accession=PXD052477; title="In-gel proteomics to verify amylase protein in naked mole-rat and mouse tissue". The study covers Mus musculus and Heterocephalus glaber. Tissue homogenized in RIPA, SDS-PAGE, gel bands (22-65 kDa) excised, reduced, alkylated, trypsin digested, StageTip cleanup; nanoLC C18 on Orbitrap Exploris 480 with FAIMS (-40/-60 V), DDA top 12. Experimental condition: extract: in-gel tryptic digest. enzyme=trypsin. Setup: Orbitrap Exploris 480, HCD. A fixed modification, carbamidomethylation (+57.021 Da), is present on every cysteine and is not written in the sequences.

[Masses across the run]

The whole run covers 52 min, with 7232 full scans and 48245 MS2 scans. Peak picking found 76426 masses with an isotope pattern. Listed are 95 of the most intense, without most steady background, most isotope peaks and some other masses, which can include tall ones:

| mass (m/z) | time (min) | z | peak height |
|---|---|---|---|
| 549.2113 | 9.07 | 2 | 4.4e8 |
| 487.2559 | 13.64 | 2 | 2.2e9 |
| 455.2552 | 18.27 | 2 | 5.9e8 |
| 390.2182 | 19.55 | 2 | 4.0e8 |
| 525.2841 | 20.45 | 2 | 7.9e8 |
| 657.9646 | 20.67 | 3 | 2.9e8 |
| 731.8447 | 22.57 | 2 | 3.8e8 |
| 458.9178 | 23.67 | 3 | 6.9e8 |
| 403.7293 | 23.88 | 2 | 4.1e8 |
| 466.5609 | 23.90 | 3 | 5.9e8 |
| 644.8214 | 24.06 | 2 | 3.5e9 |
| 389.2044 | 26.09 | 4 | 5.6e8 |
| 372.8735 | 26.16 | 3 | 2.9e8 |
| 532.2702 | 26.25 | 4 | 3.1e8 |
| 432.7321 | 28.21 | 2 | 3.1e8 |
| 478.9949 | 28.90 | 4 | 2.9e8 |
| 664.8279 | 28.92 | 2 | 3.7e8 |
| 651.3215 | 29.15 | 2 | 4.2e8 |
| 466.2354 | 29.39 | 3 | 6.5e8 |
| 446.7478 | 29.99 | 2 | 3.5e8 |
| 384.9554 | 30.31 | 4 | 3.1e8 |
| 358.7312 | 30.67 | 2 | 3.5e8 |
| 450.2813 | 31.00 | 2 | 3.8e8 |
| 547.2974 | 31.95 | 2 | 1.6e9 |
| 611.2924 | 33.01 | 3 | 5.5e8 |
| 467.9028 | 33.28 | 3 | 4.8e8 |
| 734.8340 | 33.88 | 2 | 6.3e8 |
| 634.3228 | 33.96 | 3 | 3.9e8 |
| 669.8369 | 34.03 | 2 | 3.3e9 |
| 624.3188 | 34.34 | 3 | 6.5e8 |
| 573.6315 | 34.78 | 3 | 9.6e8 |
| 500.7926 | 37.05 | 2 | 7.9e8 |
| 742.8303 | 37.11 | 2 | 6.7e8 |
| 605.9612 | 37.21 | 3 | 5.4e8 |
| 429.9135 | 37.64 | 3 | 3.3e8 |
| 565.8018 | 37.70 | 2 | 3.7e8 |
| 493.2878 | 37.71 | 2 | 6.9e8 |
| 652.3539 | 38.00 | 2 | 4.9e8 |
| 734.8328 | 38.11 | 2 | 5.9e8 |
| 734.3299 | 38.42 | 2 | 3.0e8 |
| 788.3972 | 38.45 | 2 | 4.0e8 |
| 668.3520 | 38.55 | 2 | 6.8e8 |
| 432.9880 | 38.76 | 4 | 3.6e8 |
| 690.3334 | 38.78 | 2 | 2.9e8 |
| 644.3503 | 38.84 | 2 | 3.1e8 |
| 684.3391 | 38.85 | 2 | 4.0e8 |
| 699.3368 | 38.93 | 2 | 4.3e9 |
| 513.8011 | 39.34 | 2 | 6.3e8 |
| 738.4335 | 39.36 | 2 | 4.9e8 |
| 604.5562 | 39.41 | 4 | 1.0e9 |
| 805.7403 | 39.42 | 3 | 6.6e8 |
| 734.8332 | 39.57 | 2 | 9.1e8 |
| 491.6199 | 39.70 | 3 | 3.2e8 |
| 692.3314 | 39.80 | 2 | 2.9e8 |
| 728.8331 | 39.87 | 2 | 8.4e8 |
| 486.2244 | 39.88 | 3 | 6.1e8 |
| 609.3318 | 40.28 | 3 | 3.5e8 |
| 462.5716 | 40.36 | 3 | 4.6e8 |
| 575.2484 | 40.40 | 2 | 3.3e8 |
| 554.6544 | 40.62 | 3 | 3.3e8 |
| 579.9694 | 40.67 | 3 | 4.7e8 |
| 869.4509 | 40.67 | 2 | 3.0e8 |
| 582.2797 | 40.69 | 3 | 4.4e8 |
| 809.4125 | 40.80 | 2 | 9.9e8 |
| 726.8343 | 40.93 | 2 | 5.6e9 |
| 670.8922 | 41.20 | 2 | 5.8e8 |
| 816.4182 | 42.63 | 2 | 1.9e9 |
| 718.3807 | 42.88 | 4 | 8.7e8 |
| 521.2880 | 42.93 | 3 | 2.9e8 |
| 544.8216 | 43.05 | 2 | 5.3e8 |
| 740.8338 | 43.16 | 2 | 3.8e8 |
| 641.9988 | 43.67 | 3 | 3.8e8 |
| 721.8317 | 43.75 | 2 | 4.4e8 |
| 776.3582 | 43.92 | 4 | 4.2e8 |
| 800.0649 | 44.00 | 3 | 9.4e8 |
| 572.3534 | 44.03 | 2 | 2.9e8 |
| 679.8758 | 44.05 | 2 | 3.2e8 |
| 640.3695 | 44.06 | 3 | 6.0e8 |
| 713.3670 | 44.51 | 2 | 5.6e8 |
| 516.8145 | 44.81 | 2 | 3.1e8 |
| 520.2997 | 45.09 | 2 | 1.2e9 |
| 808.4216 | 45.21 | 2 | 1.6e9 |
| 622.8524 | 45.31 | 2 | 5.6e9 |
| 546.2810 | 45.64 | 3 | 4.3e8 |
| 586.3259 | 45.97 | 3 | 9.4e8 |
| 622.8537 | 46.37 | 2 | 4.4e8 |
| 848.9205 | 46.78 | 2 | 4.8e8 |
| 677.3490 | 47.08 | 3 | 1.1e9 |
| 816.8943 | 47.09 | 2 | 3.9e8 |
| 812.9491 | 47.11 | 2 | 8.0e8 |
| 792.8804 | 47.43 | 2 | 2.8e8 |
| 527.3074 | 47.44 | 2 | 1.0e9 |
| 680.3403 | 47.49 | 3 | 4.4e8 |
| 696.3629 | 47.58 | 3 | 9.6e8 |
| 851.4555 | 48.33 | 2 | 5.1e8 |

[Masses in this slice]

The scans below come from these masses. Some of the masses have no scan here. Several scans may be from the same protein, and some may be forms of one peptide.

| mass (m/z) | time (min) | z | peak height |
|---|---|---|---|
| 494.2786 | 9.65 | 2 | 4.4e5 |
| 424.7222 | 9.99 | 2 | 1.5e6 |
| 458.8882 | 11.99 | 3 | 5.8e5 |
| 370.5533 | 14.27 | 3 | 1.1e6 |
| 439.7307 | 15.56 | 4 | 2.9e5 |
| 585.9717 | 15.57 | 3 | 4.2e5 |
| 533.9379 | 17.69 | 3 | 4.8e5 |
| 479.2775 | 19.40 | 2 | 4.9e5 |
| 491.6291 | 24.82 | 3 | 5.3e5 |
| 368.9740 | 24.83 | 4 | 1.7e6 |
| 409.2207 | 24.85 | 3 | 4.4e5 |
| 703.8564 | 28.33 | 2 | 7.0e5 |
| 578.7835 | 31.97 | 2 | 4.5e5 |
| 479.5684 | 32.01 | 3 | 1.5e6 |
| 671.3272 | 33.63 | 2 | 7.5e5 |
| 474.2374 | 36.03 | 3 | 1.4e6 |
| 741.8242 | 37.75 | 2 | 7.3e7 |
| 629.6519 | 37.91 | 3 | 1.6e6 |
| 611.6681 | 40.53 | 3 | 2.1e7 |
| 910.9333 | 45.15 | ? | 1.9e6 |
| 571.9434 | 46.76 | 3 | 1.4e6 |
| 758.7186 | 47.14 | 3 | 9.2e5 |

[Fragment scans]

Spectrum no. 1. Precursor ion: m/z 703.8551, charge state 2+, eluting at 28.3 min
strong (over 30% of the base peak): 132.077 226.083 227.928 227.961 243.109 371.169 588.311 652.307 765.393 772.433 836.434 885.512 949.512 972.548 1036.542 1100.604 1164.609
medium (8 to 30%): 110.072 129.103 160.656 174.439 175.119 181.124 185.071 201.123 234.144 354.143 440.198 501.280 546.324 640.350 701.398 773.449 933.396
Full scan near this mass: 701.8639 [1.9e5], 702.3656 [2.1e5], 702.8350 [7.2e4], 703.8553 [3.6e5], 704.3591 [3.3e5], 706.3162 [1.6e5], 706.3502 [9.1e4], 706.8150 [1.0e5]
Interpretation: NQQSLAISSM[Oxidation]GVR
Reliability: almost certain, 99%
Alternative assignments: n/a
Protein: Tyrosine-protein phosphatase non-receptor type 9 (PTPN9, A0A0P6JVR7, Heterocephalus glaber)
Peak annotations:
ion	m/z
y1	175.119
internal SL	201.123
b2-NH3	226.083
b2	243.109
b3-NH3	354.143
b3	371.169
y5-CH4SO	501.280
y6-CH4SO	588.311
y6	652.307
y7-CH4SO	701.398
y7	765.393
y8-CH4SO	772.433
y8	836.434
y9-CH4SO	885.512
y9	949.512
y10-CH4SO	972.548
y10	1036.542
y11-CH4SO	1100.604
y11	1164.609

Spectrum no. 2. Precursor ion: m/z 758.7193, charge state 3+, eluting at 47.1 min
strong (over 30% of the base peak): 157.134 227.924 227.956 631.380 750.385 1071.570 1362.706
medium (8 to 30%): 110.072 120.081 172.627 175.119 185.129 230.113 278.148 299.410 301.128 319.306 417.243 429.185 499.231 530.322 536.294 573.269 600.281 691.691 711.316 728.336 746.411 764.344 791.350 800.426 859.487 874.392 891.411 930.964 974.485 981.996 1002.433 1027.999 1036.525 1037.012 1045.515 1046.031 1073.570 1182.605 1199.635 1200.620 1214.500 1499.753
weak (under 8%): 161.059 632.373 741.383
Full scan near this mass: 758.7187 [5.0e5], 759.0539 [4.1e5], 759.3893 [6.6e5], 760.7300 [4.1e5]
Interpretation: AIQTDFVHYQPDLDTILER
Reliability: almost certain, 99%
Alternative assignments: n/a
Protein: Syntaphilin isoform X1 (Snph, A0AAX6SPX2, Heterocephalus glaber)
Peak annotations:
ion	m/z
immonium H	110.072
immonium F	120.081
a2	157.134
y1	175.119
b2	185.129
internal QT	230.113
internal HY	301.128
y3	417.243
internal DFVH	499.231
y4	530.322
y9++	536.294
y5	631.380
y12-H2O++	741.383
y6	746.411
y12++	750.385
y7	859.487
y15++	930.964
y17-H2O++	1036.525
y17-NH3++	1037.012
y17++	1045.515
y9	1071.570
y10-NH3	1182.605
y10	1199.635
y11	1362.706
y12	1499.753

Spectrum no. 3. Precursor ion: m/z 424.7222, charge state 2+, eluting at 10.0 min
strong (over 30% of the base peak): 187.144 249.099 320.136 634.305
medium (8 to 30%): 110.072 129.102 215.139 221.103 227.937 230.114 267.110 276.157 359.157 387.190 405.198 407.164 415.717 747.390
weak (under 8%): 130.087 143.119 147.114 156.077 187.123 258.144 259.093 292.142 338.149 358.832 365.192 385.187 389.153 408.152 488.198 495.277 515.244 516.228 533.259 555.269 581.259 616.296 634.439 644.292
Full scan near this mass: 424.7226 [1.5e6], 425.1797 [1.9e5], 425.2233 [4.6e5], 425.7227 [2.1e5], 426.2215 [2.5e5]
Interpretation: TLTQEEK
Reliability: almost certain, 99%
Alternative assignments: n/a
Protein: tRNA (guanine(10)-N(2))-methyltransferase TRMT11 (LOC101719219, A0AAX6T0J1, Heterocephalus glaber)
Peak annotations:
ion	m/z
y1-H2O	129.102
y1-NH3	130.087
y1	147.114
a2	187.144
b2	215.139
internal TQ	230.114
y2-H2O	258.144
internal EE	259.093
y2	276.157
internal TQE	359.157
y6-H2O++	365.192
y3-H2O	387.190
y3	405.198
precursor-H2O++	415.717
internal TQEE	488.198
y4-H2O	515.244
y4-NH3	516.228
y4	533.259
b5-H2O	555.269
y5-H2O	616.296
y5	634.305
y6	747.390

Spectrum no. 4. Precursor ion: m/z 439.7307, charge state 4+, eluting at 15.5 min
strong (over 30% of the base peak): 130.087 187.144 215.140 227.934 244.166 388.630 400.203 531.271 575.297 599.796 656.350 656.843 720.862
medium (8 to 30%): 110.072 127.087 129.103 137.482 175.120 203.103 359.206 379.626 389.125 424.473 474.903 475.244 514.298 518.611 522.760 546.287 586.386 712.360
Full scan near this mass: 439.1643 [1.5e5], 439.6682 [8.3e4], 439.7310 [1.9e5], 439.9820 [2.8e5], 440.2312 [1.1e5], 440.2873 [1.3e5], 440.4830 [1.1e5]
Interpretation: TTLEIHNTEEREKR
Reliability: almost certain, 99%
Alternative assignments: n/a
Protein: Tyrosine-protein phosphatase non-receptor type 9 (PTPN9, A0A0P6JVR7, Heterocephalus glaber)
Peak annotations:
ion	m/z
immonium H	110.072
y1	175.120
internal TL-CO	187.144
b2	203.103
internal TL	215.140
y5++	359.206
y9+++	400.203
y12+++	518.611
y8-NH3++	522.760
y8++	531.271
y9++	599.796
y10++	656.350
y11-NH3++	712.360
y11++	720.862

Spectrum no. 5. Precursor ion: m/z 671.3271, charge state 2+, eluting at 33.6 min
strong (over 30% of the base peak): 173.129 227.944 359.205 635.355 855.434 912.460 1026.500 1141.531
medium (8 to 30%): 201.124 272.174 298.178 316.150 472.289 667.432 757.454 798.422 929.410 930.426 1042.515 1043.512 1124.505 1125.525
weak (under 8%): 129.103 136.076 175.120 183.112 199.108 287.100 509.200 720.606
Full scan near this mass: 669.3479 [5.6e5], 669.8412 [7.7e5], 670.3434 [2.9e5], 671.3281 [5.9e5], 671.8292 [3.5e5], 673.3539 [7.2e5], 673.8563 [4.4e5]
Interpretation: SLDNGGYYISPR
Reliability: almost certain, 99%
Alternative assignments: n/a
Protein: Tyrosine-protein kinase Lyn (Lyn, P25911, Mus musculus) (or a close relative)
Peak annotations:
ion	m/z
immonium Y	136.076
a2	173.129
y1	175.120
b2-H2O	183.112
b2	201.124
y2	272.174
internal DNG	287.100
internal ISP	298.178
b3	316.150
y3	359.205
y4	472.289
y5	635.355
y6	798.422
y7	855.434
y8	912.460
y9	1026.500
y10-NH3	1124.505
y10	1141.531

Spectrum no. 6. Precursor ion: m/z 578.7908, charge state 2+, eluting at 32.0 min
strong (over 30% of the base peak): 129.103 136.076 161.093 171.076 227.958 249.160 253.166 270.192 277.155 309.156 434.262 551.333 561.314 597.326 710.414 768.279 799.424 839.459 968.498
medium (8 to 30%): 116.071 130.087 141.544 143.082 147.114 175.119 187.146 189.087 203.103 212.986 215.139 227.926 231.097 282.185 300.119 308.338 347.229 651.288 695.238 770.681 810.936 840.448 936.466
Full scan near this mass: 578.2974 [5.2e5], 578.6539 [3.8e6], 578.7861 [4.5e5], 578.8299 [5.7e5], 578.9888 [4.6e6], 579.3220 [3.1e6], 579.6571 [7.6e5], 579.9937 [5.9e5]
Interpretation: STEELYSSLK
Reliability: almost certain, 99%
Alternative assignments: n/a
Protein: tRNA (guanine(10)-N(2))-methyltransferase TRMT11 (LOC101719219, A0AAX6T0J1, Heterocephalus glaber)
Peak annotations:
ion	m/z
y1-H2O	129.103
y1-NH3	130.087
immonium Y	136.076
y1	147.114
a2	161.093
b2-H2O	171.076
b2	189.087
b3-H2O	300.119
y3	347.229
y4	434.262
y5	597.326
y6	710.414
y7	839.459
y8	968.498

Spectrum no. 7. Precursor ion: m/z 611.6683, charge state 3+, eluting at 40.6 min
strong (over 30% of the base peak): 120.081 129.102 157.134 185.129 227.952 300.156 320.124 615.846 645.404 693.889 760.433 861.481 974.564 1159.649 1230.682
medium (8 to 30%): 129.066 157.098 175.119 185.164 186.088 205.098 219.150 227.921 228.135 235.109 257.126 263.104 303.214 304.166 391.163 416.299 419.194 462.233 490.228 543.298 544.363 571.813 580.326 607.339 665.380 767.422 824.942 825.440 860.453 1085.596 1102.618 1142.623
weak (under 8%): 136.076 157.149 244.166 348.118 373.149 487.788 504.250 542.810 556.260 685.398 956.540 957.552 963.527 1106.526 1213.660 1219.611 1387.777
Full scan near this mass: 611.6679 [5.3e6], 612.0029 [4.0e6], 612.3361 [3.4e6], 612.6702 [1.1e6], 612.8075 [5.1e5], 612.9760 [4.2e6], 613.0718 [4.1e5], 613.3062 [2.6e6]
Interpretation: LADFGVAGQLTDTQIKR
Reliability: almost certain, 99%
Alternative assignments: n/a
Protein: Serine/threonine-protein kinase 24 (Stk24, Q99KH8, Mus musculus) (or a close relative)
Peak annotations:
ion	m/z
immonium F	120.081
internal AG	129.066
internal GV-CO	129.102
internal GV	157.098
a2	157.134
y1	175.119
b2	185.129
internal GQ	186.088
internal FG	205.098
internal GVA	228.135
internal DF-CO	235.109
internal AGQ	257.126
internal DF	263.104
b3	300.156
y2	303.214
internal FGV	304.166
internal DFG	320.124
internal ADFG	391.163
y3	416.299
internal DFGV	419.194
y8++	487.788
b5	504.250
y9-H2O++	542.810
y9-NH3++	543.298
y4	544.363
y10-NH3++	571.813
y10++	580.326
y11++	615.846
y5	645.404
y12++	665.380
y13++	693.889
y6	760.433
y14++	767.422
y15++	824.942
y15++ isotope	825.440
y16++	860.453
y7	861.481
y8	974.564
y9-NH3	1085.596
y9	1102.618
y10-NH3	1142.623
y10	1159.649
y11-NH3	1213.660
y11	1230.682

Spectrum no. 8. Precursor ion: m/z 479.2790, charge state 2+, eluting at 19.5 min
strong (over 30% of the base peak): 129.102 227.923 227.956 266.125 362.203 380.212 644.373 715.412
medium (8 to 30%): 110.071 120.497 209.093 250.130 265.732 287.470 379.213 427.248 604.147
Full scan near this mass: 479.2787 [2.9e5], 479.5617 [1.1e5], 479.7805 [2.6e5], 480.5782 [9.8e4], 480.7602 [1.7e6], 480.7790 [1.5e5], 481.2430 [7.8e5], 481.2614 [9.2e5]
Interpretation: no confident match

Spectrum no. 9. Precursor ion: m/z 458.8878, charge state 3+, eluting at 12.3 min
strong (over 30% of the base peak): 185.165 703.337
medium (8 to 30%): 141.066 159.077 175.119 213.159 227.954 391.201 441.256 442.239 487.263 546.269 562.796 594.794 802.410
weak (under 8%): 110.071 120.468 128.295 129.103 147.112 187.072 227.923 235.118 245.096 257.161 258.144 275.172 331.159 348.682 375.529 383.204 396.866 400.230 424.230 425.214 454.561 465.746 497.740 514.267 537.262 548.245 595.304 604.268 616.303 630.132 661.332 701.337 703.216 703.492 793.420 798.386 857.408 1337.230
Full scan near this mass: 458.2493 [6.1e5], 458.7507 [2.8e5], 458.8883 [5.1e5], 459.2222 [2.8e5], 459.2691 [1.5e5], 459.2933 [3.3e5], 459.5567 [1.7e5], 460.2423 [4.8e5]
Interpretation: GEPPHSELHPM[Oxidation]K
Reliability: highly likely, 85%
Alternative assignments: n/a
Protein: Serine/threonine-protein kinase 24 (Stk24, Q99KH8, Mus musculus)
Peak annotations:
ion	m/z
immonium H	110.071
y1-H2O	129.103
y1	147.112
a2	159.077
b2	187.072
y3	391.201
y10+++	396.866
y8-CH4SO++	465.746
y8++	497.740
y9-CH4SO++	514.267
y9-H2O++	537.262
y9++	546.269
y10-CH4SO++	562.796
y10++	594.794
y7-CH4SO	793.420
y7	857.408
Likely co-fragmented peptide: IVSESPQR/2 at m/z 458.25, with y1 175.119, b2 213.159, y3 400.230, y4 487.263, y5 616.303, y6 703.337, y7 802.410

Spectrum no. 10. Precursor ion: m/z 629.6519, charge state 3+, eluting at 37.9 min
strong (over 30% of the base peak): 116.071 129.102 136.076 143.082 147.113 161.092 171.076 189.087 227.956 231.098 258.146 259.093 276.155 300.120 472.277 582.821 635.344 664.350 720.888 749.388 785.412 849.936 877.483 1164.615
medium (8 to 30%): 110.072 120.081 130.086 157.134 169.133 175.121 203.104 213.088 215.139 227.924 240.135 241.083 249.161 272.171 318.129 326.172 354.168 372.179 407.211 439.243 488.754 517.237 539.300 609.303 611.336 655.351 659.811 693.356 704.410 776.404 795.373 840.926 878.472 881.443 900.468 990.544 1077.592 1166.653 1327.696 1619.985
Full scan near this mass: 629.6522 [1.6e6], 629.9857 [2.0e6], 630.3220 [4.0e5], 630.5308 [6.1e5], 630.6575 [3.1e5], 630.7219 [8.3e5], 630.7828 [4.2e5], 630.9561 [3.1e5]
Against scan 6, the neutral mass is about 730.37 Da heavier. Recurring here: that scan's b2 and y1. Moved by the same mass: scan 6's y3 to 1077.592 (y9 here), y4 to 1164.615 (y10 here), y5 to 1327.696 (y11 here).
Interpretation: STEELYSSLKNYPVEK
Reliability: almost certain, 99%
Alternative assignments: n/a
Protein: tRNA (guanine(10)-N(2))-methyltransferase TRMT11 (LOC101719219, A0AAX6T0J1, Heterocephalus glaber)
Peak annotations:
ion	m/z
y1-H2O	129.102
y1-NH3	130.086
immonium Y	136.076
y1	147.113
a2	161.092
b2-H2O	171.076
b2	189.087
internal TE-CO	203.104
internal TE-H2O	213.088
internal TE	231.098
internal EE-H2O	241.083
y2-H2O	258.146
internal EE	259.093
y2	276.155
b3-H2O	300.120
b3	318.129
internal PVE	326.172
internal EEL-H2O	354.168
internal EEL	372.179
y7++	439.243
y4	472.277
y9++	539.300
y10++	582.821
y5	635.344
y11-H2O++	655.351
y11++	664.350
y12++	720.888
y6	749.388
y13-H2O++	776.404
y13++	785.412
y14-H2O++	840.926
y14++	849.936
y7	877.483
y15++	900.468
y9	1077.592
y10	1164.615
y11	1327.696

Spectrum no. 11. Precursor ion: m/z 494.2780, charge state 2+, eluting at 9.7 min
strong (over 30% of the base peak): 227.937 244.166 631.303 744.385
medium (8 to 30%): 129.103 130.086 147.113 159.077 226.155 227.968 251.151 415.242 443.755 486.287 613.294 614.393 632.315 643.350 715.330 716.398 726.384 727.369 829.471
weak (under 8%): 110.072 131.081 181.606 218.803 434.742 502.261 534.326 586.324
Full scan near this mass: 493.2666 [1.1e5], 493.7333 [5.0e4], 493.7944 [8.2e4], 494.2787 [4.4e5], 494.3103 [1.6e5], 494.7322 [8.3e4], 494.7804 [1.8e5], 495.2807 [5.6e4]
Interpretation: TGSQKEIPK
Reliability: almost certain, 99%
Alternative assignments: n/a
Protein: tRNA (guanine(10)-N(2))-methyltransferase TRMT11 (LOC101719219, A0AAX6T0J1, Heterocephalus glaber)
Peak annotations:
ion	m/z
y1-H2O	129.103
y1-NH3	130.086
a2	131.081
y1	147.113
b2	159.077
y2-H2O	226.155
y2	244.166
y7++	415.242
y8-H2O++	434.742
y8++	443.755
y4	486.287
b5	502.261
b6-H2O	613.294
y5	614.393
b6	631.303
a7	716.398
b7-H2O	726.384
b7-NH3	727.369
b7	744.385
y7	829.471

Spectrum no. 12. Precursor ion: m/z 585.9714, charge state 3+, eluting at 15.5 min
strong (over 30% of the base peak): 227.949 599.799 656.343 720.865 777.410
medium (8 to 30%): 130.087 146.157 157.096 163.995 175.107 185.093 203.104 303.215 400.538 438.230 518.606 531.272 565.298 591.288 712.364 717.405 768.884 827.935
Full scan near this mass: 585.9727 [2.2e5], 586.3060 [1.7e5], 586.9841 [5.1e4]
Same neutral mass as scan 4, in a different charge state and at about the same time. The peaks in common include scan 4's b2, y8++, y9++, y10++, y11++ and y12+++.
Interpretation: TTLEIHNTEEREKR
Reliability: almost certain, 99%
Alternative assignments: n/a
Protein: Tyrosine-protein phosphatase non-receptor type 9 (PTPN9, A0A0P6JVR7, Heterocephalus glaber)
Peak annotations:
ion	m/z
a2	175.107
b2-H2O	185.093
b2	203.104
y2	303.215
y12+++	518.606
y8++	531.272
y9-NH3++	591.288
y9++	599.799
y10++	656.343
y5	717.405
y11++	720.865
y12-NH3++	768.884
y12++	777.410
y13++	827.935

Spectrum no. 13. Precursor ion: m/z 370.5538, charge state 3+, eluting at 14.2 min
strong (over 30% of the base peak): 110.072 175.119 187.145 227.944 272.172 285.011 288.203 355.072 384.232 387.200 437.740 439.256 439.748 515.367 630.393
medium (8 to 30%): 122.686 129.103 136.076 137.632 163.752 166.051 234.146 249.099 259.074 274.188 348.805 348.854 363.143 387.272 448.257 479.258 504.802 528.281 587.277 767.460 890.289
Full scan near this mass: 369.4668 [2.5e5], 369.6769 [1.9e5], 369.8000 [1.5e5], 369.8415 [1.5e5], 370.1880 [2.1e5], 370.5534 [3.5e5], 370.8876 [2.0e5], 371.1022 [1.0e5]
Interpretation: TLQHDKLVR
Reliability: almost certain, 99%
Alternative assignments: n/a
Protein: Tyrosine-protein kinase Lyn (Lyn, P25911, Mus musculus)
Peak annotations:
ion	m/z
immonium H	110.072
y1	175.119
a2	187.145
y2	274.188
y6++	384.232
y3	387.272
y7-H2O++	439.256
y7-NH3++	439.748
y7++	448.257
y8++	504.802
y4	515.367
y5	630.393
y6	767.460

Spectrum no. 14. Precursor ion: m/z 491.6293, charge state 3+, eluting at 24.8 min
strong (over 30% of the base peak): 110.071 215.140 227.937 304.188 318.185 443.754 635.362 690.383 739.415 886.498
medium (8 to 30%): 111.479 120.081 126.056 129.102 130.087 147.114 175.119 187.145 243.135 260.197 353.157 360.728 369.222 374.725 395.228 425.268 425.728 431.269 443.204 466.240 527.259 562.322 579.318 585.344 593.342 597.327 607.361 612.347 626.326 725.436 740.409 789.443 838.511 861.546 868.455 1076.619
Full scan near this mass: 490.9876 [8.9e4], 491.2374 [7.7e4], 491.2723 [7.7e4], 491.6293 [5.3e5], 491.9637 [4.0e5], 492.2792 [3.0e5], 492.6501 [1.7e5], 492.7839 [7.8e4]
Interpretation: LVREHLLTNHLK
Reliability: almost certain, 99%
Alternative assignments: n/a
Protein: RNA-binding protein Ro60 (RO60, O08848, Mus musculus)
Peak annotations:
ion	m/z
immonium H	110.071
y1-H2O	129.102
y1-NH3	130.087
y1	147.114
y2	260.197
b5++	318.185
internal TNH	353.157
b6++	374.725
b7++	431.269
internal LTNH	466.240
y5	612.347
b5	635.362
y6	725.436
y7	838.511
b9	1076.619

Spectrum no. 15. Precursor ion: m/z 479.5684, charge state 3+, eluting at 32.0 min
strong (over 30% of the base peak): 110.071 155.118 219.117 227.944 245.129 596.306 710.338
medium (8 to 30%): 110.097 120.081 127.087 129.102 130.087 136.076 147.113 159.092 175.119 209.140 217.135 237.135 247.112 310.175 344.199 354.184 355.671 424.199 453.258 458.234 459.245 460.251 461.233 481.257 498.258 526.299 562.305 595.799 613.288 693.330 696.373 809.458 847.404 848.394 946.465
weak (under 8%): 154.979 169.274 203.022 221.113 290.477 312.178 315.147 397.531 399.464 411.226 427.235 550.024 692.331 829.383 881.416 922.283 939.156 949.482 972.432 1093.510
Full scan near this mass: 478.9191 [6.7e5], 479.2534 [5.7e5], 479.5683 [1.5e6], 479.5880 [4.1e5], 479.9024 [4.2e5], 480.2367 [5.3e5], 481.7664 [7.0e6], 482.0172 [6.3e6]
Interpretation: M[Oxidation]VPFVHPDSTYK
Reliability: almost certain, 99%
Alternative assignments: n/a
Protein: tRNA (guanine(10)-N(2))-methyltransferase TRMT11 (LOC101719219, A0AAX6T0J1, Heterocephalus glaber)
Peak annotations:
ion	m/z
immonium H	110.071
immonium F	120.081
y1-H2O	129.102
y1-NH3	130.087
immonium Y	136.076
y1	147.113
internal VH-CO	209.140
internal PF-CO	217.135
a2	219.117
internal VH	237.135
internal PF	245.129
b2	247.112
y2	310.175
internal VPF	344.199
y6++	355.671
y10+++	397.531
y3	411.226
y7++	424.199
b4-CH4SO	427.235
precursor-CH4SO+++	458.234
internal PFVH	481.257
y4	498.258
y10++	595.799
y5	613.288
y6-H2O	692.331
y6	710.338
y7-H2O	829.383
y7	847.404
y8	946.465

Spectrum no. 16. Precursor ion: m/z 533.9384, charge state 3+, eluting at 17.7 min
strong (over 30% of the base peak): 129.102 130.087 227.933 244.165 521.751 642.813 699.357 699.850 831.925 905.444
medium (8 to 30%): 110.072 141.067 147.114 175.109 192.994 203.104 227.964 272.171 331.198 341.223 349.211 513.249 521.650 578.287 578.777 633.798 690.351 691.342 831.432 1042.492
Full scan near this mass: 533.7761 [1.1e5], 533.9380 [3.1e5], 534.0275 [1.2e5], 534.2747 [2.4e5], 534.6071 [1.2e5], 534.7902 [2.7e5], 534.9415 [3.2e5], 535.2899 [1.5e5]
Relative to scan 12, the neutral mass is about 156.10 Da lighter. The peaks in common include scan 12's b2. Shifted by that mass, divided by the ion's charge: that scan's y2 to 147.114 (y1 here), y9++ to 521.751 (y8++ here), y10++ to 578.287 (y9++ here), y11++ to 642.813 (y10++ here), y12++ to 699.357 (y11++ here).
Interpretation: TTLEIHNTEEREK
Reliability: almost certain, 99%
Alternative assignments: n/a
Protein: Tyrosine-protein phosphatase non-receptor type 9 (PTPN9, A0A0P6JVR7, Heterocephalus glaber)
Peak annotations:
ion	m/z
immonium H	110.072
y1-H2O	129.102
y1-NH3	130.087
y1	147.114
a2	175.109
b2	203.104
y8++	521.751
y9++	578.287
y10-H2O++	633.798
y10++	642.813
y5	690.351
y11++	699.357
y7	905.444
y8	1042.492

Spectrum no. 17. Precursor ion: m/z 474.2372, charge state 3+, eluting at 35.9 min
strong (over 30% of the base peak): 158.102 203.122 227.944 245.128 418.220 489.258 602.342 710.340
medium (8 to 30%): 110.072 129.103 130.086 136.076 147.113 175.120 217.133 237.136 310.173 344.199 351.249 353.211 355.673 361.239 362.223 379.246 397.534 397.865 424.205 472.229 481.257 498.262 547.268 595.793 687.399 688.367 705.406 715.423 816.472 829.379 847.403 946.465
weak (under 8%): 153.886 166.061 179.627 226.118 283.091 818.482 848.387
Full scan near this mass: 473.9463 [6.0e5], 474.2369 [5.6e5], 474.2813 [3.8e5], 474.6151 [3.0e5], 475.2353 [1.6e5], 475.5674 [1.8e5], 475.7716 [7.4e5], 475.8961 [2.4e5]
Compared with scan 15, this peptide measures about 15.99 Da lighter. The peaks in common include scan 15's y4, y6, y6++, y7, y7++, y8, y10++ and y10+++.
Interpretation: MVPFVHPDSTYK
Reliability: almost certain, 99%
Alternative assignments: n/a
Protein: tRNA (guanine(10)-N(2))-methyltransferase TRMT11 (LOC101719219, A0AAX6T0J1, Heterocephalus glaber)
Peak annotations:
ion	m/z
immonium H	110.072
y1-H2O	129.103
y1-NH3	130.086
immonium Y	136.076
y1	147.113
a2	203.122
y2	310.173
internal VPF	344.199
y6++	355.673
y10+++	397.534
y10+++ isotope	397.865
y7++	424.205
internal PFVH	481.257
y4	498.262
y9++	547.268
y10++	595.793
y6	710.340
y7-H2O	829.379
y7	847.403
y8	946.465
Likely co-fragmented peptide: KIHPQTIIAGWR/3 at m/z 473.95, with y1 175.120, b3 379.246, y3 418.220, y4 489.258, y5 602.342, b6 705.406, y6 715.423, y7 816.472

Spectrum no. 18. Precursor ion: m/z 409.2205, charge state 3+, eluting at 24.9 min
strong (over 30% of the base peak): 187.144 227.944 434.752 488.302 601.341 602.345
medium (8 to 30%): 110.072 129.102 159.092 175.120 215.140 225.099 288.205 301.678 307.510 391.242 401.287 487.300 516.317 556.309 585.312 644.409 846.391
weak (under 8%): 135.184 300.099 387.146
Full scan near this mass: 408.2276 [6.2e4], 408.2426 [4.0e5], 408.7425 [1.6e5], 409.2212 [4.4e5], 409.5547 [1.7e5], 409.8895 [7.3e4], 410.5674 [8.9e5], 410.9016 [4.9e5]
Interpretation: NGWSHKDLLR
Reliability: almost certain, 99%
Alternative assignments: n/a
Protein: RNA-binding protein Ro60 (RO60, O08848, Mus musculus)
Peak annotations:
ion	m/z
immonium H	110.072
immonium W	159.092
y1	175.120
y2	288.205
y6++	391.242
y3	401.287
y7++	434.752
y4	516.317
y9++	556.309
y5	644.409

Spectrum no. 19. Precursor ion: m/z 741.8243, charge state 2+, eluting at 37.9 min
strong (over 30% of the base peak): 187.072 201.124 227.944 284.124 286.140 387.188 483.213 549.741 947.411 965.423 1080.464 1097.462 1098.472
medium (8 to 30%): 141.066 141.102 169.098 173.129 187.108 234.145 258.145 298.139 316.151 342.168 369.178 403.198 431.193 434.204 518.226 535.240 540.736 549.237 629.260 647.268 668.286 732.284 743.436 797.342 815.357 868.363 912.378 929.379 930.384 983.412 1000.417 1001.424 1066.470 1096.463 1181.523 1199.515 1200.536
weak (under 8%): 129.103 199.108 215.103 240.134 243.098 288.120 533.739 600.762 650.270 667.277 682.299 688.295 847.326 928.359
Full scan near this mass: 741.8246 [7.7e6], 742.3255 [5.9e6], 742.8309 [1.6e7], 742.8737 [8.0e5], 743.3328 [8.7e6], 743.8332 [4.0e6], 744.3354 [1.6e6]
Interpretation: no peptide assigned

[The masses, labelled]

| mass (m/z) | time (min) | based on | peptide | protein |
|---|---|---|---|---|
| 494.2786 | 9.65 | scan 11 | TGSQKEIPK | tRNA (guanine(10)-N(2))-methyltransferase TRMT11 (A0AAX6T0J1) |
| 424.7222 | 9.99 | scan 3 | TLTQEEK | tRNA (guanine(10)-N(2))-methyltransferase TRMT11 (A0AAX6T0J1) |
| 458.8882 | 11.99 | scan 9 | GEPPHSELHPM[Oxidation]K | Stk24 |
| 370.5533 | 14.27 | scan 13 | TLQHDKLVR | Lyn |
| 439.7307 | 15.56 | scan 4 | TTLEIHNTEEREKR | PTPN9 |
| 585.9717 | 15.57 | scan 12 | TTLEIHNTEEREKR | PTPN9 |
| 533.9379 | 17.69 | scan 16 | TTLEIHNTEEREK | PTPN9 |
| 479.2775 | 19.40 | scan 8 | unlabelled | - |
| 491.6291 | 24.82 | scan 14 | LVREHLLTNHLK | RO60 |
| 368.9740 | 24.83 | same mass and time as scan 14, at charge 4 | LVREHLLTNHLK | RO60 |
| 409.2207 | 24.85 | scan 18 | NGWSHKDLLR | RO60 |
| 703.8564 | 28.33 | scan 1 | NQQSLAISSM[Oxidation]GVR | PTPN9 |
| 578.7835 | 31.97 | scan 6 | STEELYSSLK | tRNA (guanine(10)-N(2))-methyltransferase TRMT11 (A0AAX6T0J1) |
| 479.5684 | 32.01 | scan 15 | M[Oxidation]VPFVHPDSTYK | tRNA (guanine(10)-N(2))-methyltransferase TRMT11 (A0AAX6T0J1) |
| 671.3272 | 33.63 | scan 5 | SLDNGGYYISPR | Lyn (or a close relative) |
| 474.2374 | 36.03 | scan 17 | MVPFVHPDSTYK | tRNA (guanine(10)-N(2))-methyltransferase TRMT11 (A0AAX6T0J1) |
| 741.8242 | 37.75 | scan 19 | unlabelled | - |
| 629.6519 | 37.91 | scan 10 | STEELYSSLKNYPVEK | tRNA (guanine(10)-N(2))-methyltransferase TRMT11 (A0AAX6T0J1) |
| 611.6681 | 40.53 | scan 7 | LADFGVAGQLTDTQIKR | Stk24 (or a close relative) |
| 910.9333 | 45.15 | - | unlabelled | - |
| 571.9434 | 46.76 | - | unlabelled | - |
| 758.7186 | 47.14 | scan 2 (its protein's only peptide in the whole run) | AIQTDFVHYQPDLDTILER | Snph (rests on one peptide) |

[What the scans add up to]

- Scans 1, 4, 12 and 16: 3 peptides of Tyrosine-protein phosphatase non-receptor type 9 (PTPN9, A0A0P6JVR7, Heterocephalus glaber). These scans cover residues 445-458 and 489-501 of its 594 residues.
- Scans 3, 6, 10, 11, 15 and 17: 5 peptides of tRNA (guanine(10)-N(2))-methyltransferase TRMT11 (LOC101719219, A0AAX6T0J1, Heterocephalus glaber). These scans cover residues 219-246, 255-261 and 457-465 of its 597 residues.
- Scans 5 and 13: 2 peptides of Tyrosine-protein kinase Lyn (Lyn, P25911, Mus musculus). These scans cover residues 187-198 and 296-304 of its 512 residues. 1 of the peptides could also come from a close relative.
- Scans 7 and 9: 2 peptides of Serine/threonine-protein kinase 24 (Stk24, Q99KH8, Mus musculus). These scans cover residues 160-176 and 215-226 of its 431 residues. 1 of the peptides could also come from a close relative.
- Scans 14 and 18: 2 peptides of RNA-binding protein Ro60 (RO60, O08848, Mus musculus). These scans cover residues 175-184 and 253-264 of its 538 residues.